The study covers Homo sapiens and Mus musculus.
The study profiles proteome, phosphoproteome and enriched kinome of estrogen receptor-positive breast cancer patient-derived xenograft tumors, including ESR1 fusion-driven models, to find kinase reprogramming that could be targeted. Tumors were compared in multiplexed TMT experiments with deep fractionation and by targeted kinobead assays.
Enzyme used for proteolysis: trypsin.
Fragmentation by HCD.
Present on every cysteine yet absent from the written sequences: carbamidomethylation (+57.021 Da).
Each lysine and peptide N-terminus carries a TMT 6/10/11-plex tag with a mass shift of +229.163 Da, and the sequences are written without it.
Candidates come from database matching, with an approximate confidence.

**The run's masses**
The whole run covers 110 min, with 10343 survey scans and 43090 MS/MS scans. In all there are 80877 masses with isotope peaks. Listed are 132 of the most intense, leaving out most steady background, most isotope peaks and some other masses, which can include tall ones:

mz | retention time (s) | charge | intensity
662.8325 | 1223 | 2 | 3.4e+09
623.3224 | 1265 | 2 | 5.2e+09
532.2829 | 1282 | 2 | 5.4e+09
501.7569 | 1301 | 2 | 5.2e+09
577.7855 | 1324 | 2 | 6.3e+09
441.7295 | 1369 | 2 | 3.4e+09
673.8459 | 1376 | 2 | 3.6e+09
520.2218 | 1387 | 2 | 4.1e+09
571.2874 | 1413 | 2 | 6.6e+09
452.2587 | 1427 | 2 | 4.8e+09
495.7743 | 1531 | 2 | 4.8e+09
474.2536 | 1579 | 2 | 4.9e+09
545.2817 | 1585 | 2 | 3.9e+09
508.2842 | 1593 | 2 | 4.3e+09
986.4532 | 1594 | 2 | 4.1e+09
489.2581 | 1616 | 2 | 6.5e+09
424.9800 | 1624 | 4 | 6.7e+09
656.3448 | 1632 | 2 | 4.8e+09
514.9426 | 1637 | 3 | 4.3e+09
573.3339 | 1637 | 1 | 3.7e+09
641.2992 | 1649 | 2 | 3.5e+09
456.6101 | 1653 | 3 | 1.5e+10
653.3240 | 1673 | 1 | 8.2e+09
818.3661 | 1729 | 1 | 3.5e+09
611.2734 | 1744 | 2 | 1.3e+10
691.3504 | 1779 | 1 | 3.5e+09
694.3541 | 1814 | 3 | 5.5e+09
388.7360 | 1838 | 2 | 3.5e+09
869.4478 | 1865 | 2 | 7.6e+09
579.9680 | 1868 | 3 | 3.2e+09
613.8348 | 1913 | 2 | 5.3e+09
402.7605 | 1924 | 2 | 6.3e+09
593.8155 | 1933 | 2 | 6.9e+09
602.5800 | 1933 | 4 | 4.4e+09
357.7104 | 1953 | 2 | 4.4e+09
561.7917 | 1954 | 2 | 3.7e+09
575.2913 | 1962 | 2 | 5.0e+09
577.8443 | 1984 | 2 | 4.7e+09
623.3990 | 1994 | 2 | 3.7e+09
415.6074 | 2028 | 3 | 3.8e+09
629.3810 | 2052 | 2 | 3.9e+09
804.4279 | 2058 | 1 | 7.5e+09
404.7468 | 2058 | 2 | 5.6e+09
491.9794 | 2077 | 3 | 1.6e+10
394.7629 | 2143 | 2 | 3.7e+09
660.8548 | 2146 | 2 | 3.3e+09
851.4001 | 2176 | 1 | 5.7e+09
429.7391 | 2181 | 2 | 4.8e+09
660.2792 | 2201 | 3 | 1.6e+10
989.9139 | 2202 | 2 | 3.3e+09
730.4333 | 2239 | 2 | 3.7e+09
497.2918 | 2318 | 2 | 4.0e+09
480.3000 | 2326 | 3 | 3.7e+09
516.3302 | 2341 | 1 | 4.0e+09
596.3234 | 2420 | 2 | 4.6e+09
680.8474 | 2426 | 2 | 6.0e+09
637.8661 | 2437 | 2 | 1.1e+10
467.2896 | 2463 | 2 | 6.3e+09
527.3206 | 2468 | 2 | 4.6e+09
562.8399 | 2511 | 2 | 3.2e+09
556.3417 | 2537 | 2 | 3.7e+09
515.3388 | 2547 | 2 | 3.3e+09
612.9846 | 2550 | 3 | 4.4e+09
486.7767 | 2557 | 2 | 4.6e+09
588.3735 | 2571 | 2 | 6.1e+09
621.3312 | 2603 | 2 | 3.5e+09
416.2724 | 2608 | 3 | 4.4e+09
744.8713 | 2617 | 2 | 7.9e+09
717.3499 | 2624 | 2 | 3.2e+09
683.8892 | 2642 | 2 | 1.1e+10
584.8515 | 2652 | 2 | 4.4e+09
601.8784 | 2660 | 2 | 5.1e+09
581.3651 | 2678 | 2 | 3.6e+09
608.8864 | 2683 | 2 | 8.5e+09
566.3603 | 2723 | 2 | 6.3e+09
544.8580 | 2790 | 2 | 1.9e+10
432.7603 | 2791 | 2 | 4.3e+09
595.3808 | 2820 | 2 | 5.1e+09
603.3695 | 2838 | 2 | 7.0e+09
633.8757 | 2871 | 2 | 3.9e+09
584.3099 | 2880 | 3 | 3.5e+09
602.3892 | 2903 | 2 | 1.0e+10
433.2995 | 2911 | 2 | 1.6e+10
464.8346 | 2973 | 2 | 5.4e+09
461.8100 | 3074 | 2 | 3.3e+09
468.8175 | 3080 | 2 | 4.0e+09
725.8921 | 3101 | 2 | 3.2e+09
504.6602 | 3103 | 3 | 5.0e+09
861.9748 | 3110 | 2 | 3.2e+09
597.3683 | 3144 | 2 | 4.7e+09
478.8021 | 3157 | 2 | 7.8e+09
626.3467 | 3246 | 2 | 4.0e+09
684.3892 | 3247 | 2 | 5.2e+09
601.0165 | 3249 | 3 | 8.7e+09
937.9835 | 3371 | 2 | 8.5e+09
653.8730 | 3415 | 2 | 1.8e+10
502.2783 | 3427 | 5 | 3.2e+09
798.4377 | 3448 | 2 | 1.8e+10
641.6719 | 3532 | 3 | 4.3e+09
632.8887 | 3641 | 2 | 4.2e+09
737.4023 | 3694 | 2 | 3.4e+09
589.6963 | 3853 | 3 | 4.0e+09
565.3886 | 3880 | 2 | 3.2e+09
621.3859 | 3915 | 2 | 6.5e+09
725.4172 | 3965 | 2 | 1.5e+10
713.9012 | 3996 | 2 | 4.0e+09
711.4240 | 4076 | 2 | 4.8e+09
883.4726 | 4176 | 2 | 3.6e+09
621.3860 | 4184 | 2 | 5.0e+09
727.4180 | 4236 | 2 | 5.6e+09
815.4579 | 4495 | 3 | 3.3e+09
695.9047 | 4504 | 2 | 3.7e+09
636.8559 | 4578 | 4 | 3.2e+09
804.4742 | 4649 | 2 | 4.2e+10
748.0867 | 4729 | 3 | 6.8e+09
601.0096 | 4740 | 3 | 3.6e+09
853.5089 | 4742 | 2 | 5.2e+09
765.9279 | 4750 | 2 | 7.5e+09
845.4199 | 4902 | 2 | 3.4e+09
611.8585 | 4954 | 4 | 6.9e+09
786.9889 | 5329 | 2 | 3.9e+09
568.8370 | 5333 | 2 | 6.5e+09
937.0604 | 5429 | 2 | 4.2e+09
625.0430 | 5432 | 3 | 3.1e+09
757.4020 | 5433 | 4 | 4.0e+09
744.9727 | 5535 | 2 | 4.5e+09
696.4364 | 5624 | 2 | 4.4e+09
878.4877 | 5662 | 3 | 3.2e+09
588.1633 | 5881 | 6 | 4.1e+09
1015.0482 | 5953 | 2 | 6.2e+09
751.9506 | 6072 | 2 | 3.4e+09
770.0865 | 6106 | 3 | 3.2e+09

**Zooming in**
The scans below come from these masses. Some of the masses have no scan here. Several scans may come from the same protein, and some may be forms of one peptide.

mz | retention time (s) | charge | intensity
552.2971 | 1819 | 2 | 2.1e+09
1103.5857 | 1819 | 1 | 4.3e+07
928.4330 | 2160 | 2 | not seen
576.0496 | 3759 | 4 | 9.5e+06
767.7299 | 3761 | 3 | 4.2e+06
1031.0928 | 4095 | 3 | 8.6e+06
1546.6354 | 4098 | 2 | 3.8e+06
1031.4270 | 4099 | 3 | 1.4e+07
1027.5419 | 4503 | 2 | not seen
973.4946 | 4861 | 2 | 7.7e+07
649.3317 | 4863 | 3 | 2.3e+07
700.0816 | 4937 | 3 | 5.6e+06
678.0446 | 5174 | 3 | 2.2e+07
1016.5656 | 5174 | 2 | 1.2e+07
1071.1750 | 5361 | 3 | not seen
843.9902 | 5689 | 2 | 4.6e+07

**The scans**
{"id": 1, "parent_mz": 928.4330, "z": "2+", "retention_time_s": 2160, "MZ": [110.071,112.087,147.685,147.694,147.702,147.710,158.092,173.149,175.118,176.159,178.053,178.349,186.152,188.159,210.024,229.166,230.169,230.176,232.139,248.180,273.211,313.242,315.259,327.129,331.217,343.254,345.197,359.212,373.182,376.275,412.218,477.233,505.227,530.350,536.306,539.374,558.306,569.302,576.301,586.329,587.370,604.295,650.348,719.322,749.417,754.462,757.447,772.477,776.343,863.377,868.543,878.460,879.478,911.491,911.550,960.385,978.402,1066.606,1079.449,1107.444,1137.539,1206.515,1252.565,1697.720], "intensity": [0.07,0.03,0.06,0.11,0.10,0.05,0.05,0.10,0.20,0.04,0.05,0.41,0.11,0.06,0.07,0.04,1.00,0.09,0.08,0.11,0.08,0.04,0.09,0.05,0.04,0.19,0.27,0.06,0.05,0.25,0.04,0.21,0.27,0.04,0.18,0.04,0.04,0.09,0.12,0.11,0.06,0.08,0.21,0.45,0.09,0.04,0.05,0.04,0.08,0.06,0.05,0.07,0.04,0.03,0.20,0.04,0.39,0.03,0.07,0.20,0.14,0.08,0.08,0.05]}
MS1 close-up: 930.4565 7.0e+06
Best hit: DCVDGSDEVNCK [near certain]
Identified fragments: intact tag (230.169), b1 (345.197), y1 (376.275), a2 (477.233), b2 (505.227), y2 (536.306), a3 (576.301), b3 (604.295), y3 (650.348), b4 (719.322), y4 (749.417), b5 (776.343), b6 (863.377), y5 (878.460), b7-H2O (960.385), b7 (978.402), a8 (1079.449), b8 (1107.444), y8 (1137.539), b9 (1206.515), y9 (1252.565)

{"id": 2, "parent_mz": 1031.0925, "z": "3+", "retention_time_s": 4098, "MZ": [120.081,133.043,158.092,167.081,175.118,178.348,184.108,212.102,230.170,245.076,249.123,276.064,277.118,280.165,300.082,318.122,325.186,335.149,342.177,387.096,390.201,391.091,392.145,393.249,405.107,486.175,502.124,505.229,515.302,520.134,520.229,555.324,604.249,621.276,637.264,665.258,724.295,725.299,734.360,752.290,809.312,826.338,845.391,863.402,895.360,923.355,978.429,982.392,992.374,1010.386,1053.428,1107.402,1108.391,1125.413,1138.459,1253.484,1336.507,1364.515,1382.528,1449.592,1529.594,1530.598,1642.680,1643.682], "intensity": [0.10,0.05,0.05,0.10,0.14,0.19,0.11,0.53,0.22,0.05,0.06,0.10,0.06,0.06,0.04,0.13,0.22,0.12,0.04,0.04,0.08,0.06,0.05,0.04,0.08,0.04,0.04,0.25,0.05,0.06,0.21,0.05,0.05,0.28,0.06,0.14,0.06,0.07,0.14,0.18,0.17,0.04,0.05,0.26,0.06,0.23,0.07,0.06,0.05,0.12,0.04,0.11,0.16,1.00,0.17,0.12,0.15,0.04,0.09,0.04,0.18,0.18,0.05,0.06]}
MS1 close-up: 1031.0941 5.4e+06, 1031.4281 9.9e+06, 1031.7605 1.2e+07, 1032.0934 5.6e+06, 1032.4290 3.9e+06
Best hit: CDCSGNSDPNLIFEDCDEITGQCR [near certain]
Identified fragments: Imm-F (120.081), Imm-C(cam) (133.043), y1-NH3 (158.092), y1 (175.118), int(PN-CO) (184.108), int(PN) (212.102), intact tag (230.170), int(ED) (245.076), int(FE-CO) (249.123), int(DC) (276.064), int(FE) (277.118), y2-NH3 (318.122), int(PNL) (325.186), y2 (335.149), int(EDC-H2O) (387.096), b1 (390.201), int(DCD) (391.091), int(FED) (392.145), int(EDC) (405.107), b2 (505.229), int(EDCD) (520.134), y4 (520.229), y5-NH3 (604.249), y5 (621.276), a3 (637.264), b3 (665.258), a4 (724.295), y6 (734.360), b4 (752.290), b5 (809.312), y7-H2O (845.391), y7 (863.402), a6 (895.360), b6 (923.355), y8 (978.429), a7 (982.392), b7-H2O (992.374), b7 (1010.386), b8-H2O (1107.402), b8-NH3 (1108.391), b8 (1125.413), y9 (1138.459), y10 (1253.484), b10 (1336.507), y11-H2O (1364.515), y11 (1382.528), b11 (1449.592), y12 (1529.594), y12+i (1530.598), y13 (1642.680), y13+i (1643.682)

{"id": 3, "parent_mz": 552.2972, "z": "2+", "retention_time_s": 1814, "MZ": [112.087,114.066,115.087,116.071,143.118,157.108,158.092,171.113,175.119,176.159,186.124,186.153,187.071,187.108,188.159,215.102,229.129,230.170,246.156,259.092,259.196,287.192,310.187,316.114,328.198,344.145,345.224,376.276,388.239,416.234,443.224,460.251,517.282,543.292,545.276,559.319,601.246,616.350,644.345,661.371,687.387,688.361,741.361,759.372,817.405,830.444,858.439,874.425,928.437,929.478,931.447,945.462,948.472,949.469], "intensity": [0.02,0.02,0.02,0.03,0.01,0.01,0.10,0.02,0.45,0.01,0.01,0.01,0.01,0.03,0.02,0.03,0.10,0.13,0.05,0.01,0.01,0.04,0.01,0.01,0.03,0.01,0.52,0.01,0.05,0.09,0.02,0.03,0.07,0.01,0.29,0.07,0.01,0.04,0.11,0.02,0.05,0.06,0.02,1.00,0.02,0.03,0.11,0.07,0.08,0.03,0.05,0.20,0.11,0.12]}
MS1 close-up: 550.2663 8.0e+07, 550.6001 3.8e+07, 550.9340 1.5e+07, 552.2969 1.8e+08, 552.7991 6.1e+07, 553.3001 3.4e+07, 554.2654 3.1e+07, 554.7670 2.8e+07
Best hit: GEEVDVAR [near certain]
Identified fragments: Imm-R-NH3 (112.087), int(VA-CO) (143.118), y1-H2O (157.108), y1-NH3 (158.092), int(VA) (171.113), y1 (175.119), int(VD-CO) (187.108), int(VD) (215.102), y2-NH3 (229.129), intact tag (230.170), y2 (246.156), int(EE) (259.092), a1 (259.196), b1 (287.192), y3-NH3 (328.198), int(EVD) (344.145), y3 (345.224), a2 (388.239), b2 (416.234), y4-NH3 (443.224), y4 (460.251), a3 (517.282), prec-H2O^2 (543.292), b3 (545.276), y5 (559.319), a4 (616.350), b4 (644.345), y6 (688.361), b5-H2O (741.361), b5 (759.372), y7 (817.405), a6 (830.444), b6 (858.439), b7 (929.478)

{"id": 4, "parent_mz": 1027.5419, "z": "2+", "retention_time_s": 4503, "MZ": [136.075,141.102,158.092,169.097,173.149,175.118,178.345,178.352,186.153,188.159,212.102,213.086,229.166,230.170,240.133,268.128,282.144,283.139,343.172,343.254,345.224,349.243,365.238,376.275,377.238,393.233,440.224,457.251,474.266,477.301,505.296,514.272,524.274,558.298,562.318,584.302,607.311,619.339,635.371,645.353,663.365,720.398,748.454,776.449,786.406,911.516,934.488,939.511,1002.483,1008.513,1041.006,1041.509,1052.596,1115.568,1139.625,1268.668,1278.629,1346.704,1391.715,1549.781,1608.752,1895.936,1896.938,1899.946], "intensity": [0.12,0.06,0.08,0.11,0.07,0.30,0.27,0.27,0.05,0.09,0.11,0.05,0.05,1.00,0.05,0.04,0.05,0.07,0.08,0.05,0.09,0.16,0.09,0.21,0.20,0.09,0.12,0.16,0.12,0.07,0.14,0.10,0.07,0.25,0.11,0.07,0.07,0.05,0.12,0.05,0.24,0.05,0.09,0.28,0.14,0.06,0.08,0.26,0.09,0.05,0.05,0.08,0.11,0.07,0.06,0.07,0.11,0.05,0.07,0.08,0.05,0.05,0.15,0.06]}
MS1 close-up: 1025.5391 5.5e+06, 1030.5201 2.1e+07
Best hit: FQGTLYLSEVETPNAR [near certain]
Identified fragments: Imm-Y (136.075), y1-NH3 (158.092), y1 (175.118), int(PN) (212.102), intact tag (230.170), int(PNA) (283.139), y3-NH3 (343.172), a1 (349.243), b1 (377.238), y4-NH3 (440.224), y4 (457.251), a2 (477.301), b2 (505.296), y5 (558.298), b3 (562.318), a4 (635.371), b4-H2O (645.353), b4 (663.365), a5 (748.454), b5 (776.449), y7 (786.406), a6 (911.516), b6 (939.511), y9 (1002.483), b7 (1052.596), y10 (1115.568), b8 (1139.625), b9 (1268.668), y11 (1278.629), y12 (1391.715), y14 (1549.781)

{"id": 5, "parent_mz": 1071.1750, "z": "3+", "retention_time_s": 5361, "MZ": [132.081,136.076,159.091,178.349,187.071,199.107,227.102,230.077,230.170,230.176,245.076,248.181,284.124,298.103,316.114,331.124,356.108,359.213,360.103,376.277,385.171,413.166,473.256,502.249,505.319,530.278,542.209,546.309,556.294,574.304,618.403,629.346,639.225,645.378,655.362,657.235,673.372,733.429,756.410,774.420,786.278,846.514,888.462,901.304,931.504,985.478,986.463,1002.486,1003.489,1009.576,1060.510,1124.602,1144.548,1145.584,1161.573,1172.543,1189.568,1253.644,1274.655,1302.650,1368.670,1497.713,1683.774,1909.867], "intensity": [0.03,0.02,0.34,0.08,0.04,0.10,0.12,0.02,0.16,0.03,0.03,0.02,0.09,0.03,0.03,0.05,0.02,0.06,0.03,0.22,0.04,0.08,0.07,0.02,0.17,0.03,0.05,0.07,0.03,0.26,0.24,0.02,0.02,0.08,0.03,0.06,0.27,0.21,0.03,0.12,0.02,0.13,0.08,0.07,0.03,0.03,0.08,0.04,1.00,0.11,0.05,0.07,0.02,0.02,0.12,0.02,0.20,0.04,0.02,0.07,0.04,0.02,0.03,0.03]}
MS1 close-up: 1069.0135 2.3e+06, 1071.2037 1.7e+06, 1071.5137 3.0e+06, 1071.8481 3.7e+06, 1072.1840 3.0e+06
Best hit: ENTVTNDWIPEGEEDEDYLDLEK [near certain]
Identified fragments: Imm-Y (136.076), Imm-W (159.091), int(EG) (187.071), int(PE-CO) (199.107), int(PE) (227.102), int(ND) (230.077), intact tag (230.170), int(ED) (245.076), int(PEG) (284.124), int(EGE-H2O) (298.103), int(EGE) (316.114), int(TND) (331.124), b1 (359.213), int(DED) (360.103), y1 (376.277), int(PEGE) (413.166), b2 (473.256), y2 (505.319), int(PEGEE) (542.209), a3 (546.309), b3-H2O (556.294), b3 (574.304), y3 (618.403), a4 (645.378), b4-H2O (655.362), int(PEGEED) (657.235), b4 (673.372), y4 (733.429), b5-H2O (756.410), b5 (774.420), y5 (846.514), b6 (888.462), b7-H2O (985.478), b7-NH3 (986.463), b7 (1003.489), y6 (1009.576), y7 (1124.602), a8 (1161.573), b8-NH3 (1172.543), b8 (1189.568), y8 (1253.644), a9 (1274.655), b9 (1302.650), y9 (1368.670), y10 (1497.713), y12 (1683.774), y14 (1909.867)

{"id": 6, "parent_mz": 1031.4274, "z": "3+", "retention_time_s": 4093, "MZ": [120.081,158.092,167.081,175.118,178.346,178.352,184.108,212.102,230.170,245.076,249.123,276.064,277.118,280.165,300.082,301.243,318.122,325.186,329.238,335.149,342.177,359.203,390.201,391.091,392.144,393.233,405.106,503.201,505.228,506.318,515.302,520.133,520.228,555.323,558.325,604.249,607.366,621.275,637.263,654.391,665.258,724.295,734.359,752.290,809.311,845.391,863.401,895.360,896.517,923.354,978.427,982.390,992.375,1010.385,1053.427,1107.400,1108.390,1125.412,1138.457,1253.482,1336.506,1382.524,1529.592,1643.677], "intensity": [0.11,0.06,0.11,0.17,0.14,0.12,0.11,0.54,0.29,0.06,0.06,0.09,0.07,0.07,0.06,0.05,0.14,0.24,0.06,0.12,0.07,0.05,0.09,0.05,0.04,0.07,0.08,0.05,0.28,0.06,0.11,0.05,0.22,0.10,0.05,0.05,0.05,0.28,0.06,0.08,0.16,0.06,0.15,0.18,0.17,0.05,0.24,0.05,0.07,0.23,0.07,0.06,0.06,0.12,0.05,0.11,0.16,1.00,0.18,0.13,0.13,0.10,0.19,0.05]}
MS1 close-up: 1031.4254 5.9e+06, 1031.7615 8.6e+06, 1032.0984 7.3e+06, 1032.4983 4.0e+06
Best hit: CDCSGNSDPNLIFEDCDEITGQCR with an M+1 precursor [near certain]
Identified fragments: Imm-F (120.081), y1-NH3 (158.092), y1 (175.118), int(PN-CO) (184.108), int(PN) (212.102), intact tag (230.170), int(ED) (245.076), int(FE-CO) (249.123), int(DC) (276.064), int(FE) (277.118), y2-NH3 (318.122), int(PNL) (325.186), y2 (335.149), b1 (390.201), int(DCD) (391.091), int(FED) (392.144), int(EDC) (405.106), y4-NH3 (503.201), b2 (505.228), int(EDCD) (520.133), y4 (520.228), y5-NH3 (604.249), y5 (621.275), a3 (637.263), b3 (665.258), a4 (724.295), y6 (734.359), b4 (752.290), b5 (809.311), y7-H2O (845.391), y7 (863.401), a6 (895.360), b6 (923.354), y8 (978.427), a7 (982.390), b7-H2O (992.375), b7 (1010.385), b8-H2O (1107.400), b8-NH3 (1108.390), b8 (1125.412), y9 (1138.457), y10 (1253.482), b10 (1336.506), y11 (1382.524), y12 (1529.592)

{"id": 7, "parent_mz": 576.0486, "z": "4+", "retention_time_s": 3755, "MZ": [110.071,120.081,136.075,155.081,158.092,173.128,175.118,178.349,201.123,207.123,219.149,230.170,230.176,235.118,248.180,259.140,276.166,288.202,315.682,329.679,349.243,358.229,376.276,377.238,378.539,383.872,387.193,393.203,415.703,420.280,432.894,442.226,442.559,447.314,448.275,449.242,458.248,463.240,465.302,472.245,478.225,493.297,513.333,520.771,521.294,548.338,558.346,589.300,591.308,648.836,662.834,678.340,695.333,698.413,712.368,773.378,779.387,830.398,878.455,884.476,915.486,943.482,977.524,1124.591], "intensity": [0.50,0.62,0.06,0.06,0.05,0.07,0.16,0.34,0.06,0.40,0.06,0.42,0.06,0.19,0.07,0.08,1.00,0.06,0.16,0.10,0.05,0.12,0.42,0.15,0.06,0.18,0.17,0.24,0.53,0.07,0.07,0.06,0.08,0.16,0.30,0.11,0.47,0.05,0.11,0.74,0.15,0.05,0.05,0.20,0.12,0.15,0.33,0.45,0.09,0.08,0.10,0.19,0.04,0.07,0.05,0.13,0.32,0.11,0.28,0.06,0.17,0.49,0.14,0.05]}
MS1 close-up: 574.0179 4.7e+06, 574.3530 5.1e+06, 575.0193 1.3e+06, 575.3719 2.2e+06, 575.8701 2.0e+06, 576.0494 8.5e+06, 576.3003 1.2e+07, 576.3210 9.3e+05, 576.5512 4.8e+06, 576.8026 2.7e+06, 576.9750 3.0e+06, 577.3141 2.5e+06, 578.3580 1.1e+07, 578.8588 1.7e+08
Best hit: QYHDGLPHFVVTSISDTR [near certain]
Identified fragments: Imm-H (110.071), Imm-F (120.081), Imm-Y (136.075), y1-NH3 (158.092), int(VT-CO) (173.128), y1 (175.118), int(VT) (201.123), int(PH-CO) (207.123), intact tag (230.170), int(PH) (235.118), y2-NH3 (259.140), y2 (276.166), b3^2 (329.679), b1 (358.229), b4^2 (387.193), b8^3 (393.203), b5^2 (415.703), b9^3 (442.226), b9^3+i (442.559), b6-H2O^2 (463.240), b6^2 (472.245), y4 (478.225), a2 (493.297), b7^2 (520.771), b2 (521.294), b8^2 (589.300), y5 (591.308), b9^2 (662.834), y6 (678.340), b10^2 (712.368), b4 (773.378), y7 (779.387), b5 (830.398), y8 (878.455), a6 (915.486), b6 (943.482), y9 (977.524), y10 (1124.591)

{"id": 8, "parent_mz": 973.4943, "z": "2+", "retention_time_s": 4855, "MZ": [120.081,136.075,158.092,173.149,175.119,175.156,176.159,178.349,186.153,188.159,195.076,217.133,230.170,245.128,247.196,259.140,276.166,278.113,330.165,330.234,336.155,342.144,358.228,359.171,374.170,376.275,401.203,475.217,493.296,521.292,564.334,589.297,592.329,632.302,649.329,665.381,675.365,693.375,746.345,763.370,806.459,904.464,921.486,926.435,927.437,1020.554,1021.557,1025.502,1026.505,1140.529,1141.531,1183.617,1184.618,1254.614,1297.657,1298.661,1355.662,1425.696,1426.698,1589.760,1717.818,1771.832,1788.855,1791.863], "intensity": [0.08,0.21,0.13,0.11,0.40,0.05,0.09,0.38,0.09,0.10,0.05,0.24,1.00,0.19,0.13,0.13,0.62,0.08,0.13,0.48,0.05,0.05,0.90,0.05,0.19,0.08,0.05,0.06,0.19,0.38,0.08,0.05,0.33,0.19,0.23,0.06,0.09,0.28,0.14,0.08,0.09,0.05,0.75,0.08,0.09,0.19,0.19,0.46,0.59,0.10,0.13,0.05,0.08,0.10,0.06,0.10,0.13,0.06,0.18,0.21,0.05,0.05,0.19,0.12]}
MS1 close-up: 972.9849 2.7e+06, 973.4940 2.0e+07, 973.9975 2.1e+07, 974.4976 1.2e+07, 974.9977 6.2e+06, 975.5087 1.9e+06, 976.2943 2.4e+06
Best hit: QYATLDVYNPFETR [near certain]
Identified fragments: Imm-F (120.081), Imm-Y (136.075), y1-NH3 (158.092), y1 (175.119), int(PF-CO) (217.133), intact tag (230.170), int(PF) (245.128), y2-NH3 (259.140), y2 (276.166), int(YN) (278.113), int(TLD) (330.165), a1 (330.234), int(YAT) (336.155), b1 (358.228), int(NPF) (359.171), int(PFE) (374.170), int(ATLD) (401.203), int(PFET) (475.217), a2 (493.296), b2 (521.292), a3 (564.334), b3 (592.329), y5-NH3 (632.302), y5 (649.329), a4 (665.381), b4-H2O (675.365), b4 (693.375), y6-NH3 (746.345), y6 (763.370), b5 (806.459), b6-NH3 (904.464), b6 (921.486), y7 (926.435), y7+i (927.437), b7 (1020.554), b7+i (1021.557), y8 (1025.502), y8+i (1026.505), y9 (1140.529), y9+i (1141.531), b8 (1183.617), b9 (1297.657), y12 (1425.696)

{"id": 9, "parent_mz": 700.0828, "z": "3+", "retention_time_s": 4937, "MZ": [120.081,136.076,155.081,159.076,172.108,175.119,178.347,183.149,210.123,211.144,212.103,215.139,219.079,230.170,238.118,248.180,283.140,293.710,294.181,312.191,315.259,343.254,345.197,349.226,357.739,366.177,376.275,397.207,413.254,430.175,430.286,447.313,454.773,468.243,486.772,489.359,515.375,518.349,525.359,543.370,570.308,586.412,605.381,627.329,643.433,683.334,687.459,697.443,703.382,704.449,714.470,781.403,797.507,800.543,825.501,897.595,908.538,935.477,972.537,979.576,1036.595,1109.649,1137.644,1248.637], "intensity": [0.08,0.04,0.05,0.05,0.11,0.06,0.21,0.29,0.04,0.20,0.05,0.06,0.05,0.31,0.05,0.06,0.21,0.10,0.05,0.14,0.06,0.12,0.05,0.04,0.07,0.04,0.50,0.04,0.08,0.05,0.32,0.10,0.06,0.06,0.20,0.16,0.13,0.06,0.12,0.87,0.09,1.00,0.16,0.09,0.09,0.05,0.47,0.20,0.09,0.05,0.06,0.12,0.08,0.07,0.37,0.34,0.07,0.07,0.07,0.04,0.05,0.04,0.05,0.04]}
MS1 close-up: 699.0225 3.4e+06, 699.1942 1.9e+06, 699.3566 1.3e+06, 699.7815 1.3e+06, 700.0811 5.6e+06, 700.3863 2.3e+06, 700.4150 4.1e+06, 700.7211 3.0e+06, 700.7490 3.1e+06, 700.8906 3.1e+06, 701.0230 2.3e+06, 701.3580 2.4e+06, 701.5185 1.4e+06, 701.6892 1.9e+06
Best hit: ISLPGQM[Oxidation]AGTPITPLK [near certain]
Identified fragments: int(PG) (155.081), int(GT) (159.076), int(LP-CO) (183.149), int(LP) (211.144), int(IT) (215.139), int(M[Oxidation]A) (219.079), intact tag (230.170), int(PGQ) (283.140), y3^2 (293.710), int(TPI-H2O) (294.181), int(TPI) (312.191), a1 (315.259), b1 (343.254), y1 (376.275), int(PGQM[Oxidation]) (430.175), b2 (430.286), y2 (489.359), a3 (515.375), b3-H2O (525.359), b3 (543.370), y3 (586.412), y4 (687.459), b5 (697.443), a6 (797.507), y5 (800.543), b6 (825.501), y6 (897.595), b7-CH4SO (908.538), b7 (972.537), b8-CH4SO (979.576), b9-CH4SO (1036.595), b10-CH4SO (1137.644)
Probable co-eluting peptide: DPQGPGPGLEAFVSAAK (3+), giving y2 (447.313), y3 (518.349), b3 (570.308), y4 (605.381), b4 (627.329), y5 (704.449), b6 (781.403), b8 (935.477), b11 (1248.637)

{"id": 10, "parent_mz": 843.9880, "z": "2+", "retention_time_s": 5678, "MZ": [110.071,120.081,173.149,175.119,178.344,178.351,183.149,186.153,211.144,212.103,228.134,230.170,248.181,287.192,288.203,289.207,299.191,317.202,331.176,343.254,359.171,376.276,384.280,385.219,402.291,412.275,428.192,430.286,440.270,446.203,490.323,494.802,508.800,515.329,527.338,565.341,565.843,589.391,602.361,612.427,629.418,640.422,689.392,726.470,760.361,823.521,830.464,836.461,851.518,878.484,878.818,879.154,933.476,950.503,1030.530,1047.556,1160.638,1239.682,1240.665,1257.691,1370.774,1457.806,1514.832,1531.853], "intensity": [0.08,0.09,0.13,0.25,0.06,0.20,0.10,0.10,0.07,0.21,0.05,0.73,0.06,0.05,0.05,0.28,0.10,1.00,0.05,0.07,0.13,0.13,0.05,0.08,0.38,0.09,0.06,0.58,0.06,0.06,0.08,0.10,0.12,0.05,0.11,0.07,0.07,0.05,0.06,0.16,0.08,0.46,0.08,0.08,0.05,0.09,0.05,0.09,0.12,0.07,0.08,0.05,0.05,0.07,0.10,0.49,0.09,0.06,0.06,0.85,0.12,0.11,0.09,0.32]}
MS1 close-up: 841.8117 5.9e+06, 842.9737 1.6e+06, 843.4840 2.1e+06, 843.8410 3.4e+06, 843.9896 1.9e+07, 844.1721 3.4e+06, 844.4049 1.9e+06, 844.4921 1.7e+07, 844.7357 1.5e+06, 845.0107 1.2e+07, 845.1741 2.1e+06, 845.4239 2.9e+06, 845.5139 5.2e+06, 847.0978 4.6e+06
Best hit: SLPLPNFSSLNLR [near certain]
Identified fragments: Imm-F (120.081), y1 (175.119), int(LP-CO) (183.149), int(LP) (211.144), int(PN) (212.103), int(LN) (228.134), intact tag (230.170), y2 (288.203), a1 (289.207), b1 (317.202), int(PNF) (359.171), y3-NH3 (385.219), a2 (402.291), b2-H2O (412.275), b2 (430.286), int(PNFS) (446.203), y4 (515.329), b3 (527.338), y5 (602.361), a4 (612.427), b4 (640.422), y6 (689.392), a6 (823.521), y7 (836.461), b6 (851.518), y8-NH3 (933.476), y8 (950.503), y9-NH3 (1030.530), y9 (1047.556), y10 (1160.638), y11-H2O (1239.682), y11-NH3 (1240.665), y11 (1257.691), y12 (1370.774)

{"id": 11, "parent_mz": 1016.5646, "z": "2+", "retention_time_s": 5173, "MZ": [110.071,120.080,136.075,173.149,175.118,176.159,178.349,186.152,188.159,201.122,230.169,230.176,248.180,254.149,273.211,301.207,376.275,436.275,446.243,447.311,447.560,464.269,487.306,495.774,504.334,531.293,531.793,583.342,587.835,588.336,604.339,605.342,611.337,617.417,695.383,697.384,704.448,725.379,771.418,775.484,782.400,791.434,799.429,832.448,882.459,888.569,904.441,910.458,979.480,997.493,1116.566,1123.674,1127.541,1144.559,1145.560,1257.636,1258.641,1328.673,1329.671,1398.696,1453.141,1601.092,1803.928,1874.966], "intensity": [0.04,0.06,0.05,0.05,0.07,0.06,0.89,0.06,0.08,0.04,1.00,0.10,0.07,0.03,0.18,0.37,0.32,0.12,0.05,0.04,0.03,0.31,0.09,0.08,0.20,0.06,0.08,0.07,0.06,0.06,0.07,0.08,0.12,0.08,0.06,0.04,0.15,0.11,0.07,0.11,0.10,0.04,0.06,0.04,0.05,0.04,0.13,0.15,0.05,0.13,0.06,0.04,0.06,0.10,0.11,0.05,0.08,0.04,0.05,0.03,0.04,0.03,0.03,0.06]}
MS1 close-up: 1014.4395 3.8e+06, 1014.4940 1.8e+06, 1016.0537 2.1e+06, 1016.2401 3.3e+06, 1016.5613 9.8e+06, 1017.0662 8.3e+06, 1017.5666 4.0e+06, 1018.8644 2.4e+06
Best hit: AYFNGQSFIASIQK [near certain]
Identified fragments: Imm-F (120.080), Imm-Y (136.075), int(SI) (201.122), intact tag (230.169), a1 (273.211), b1 (301.207), y1 (376.275), a2 (436.275), b2 (464.269), y2-NH3 (487.306), y2 (504.334), a3 (583.342), b3 (611.337), y3 (617.417), a4 (697.384), y4 (704.448), b4 (725.379), y5 (775.484), b5 (782.400), a6 (882.459), y6 (888.569), b6 (910.458), b7-H2O (979.480), b7 (997.493), a8 (1116.566), b8-NH3 (1127.541), b8 (1144.559), b8+i (1145.560), b9 (1257.636), b10 (1328.673), b10+i (1329.671), b11-NH3 (1398.696)

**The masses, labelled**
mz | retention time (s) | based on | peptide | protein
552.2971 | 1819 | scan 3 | GEEVDVAR | DDAH1
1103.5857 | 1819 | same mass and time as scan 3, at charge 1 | GEEVDVAR | DDAH1
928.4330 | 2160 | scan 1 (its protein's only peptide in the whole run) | DCVDGSDEVNCK | VLDLR (rests on one peptide)
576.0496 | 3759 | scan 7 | QYHDGLPHFVVTSISDTR | Lama4
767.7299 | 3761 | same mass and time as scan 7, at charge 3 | QYHDGLPHFVVTSISDTR | Lama4
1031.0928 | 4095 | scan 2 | CDCSGNSDPNLIFEDCDEITGQCR | Lama4
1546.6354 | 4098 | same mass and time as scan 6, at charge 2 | CDCSGNSDPNLIFEDCDEITGQCR with an M+1 precursor | Lama4
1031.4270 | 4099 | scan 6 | CDCSGNSDPNLIFEDCDEITGQCR with an M+1 precursor | Lama4
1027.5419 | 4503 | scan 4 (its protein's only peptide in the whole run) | FQGTLYLSEVETPNAR | DXO (rests on one peptide)
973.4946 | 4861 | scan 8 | QYATLDVYNPFETR | SCAMP3
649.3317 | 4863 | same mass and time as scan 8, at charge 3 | QYATLDVYNPFETR | SCAMP3
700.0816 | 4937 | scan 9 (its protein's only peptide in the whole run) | ISLPGQM[Oxidation]AGTPITPLK | GORASP2 (rests on one peptide)
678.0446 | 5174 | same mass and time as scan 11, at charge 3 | AYFNGQSFIASIQK | Lama4
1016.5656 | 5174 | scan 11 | AYFNGQSFIASIQK | Lama4
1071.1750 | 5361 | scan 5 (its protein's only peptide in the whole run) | ENTVTNDWIPEGEEDEDYLDLEK | Serpind1 (rests on one peptide)
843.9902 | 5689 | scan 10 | SLPLPNFSSLNLR | VIM

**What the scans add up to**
- Scans 2, 6, 7 and 11: 3 peptides of Laminin subunit alpha-4 (Lama4, P97927, Mus musculus). These scans cover residues 187-210, 1232-1245 and 1301-1318 of its 1816 residues.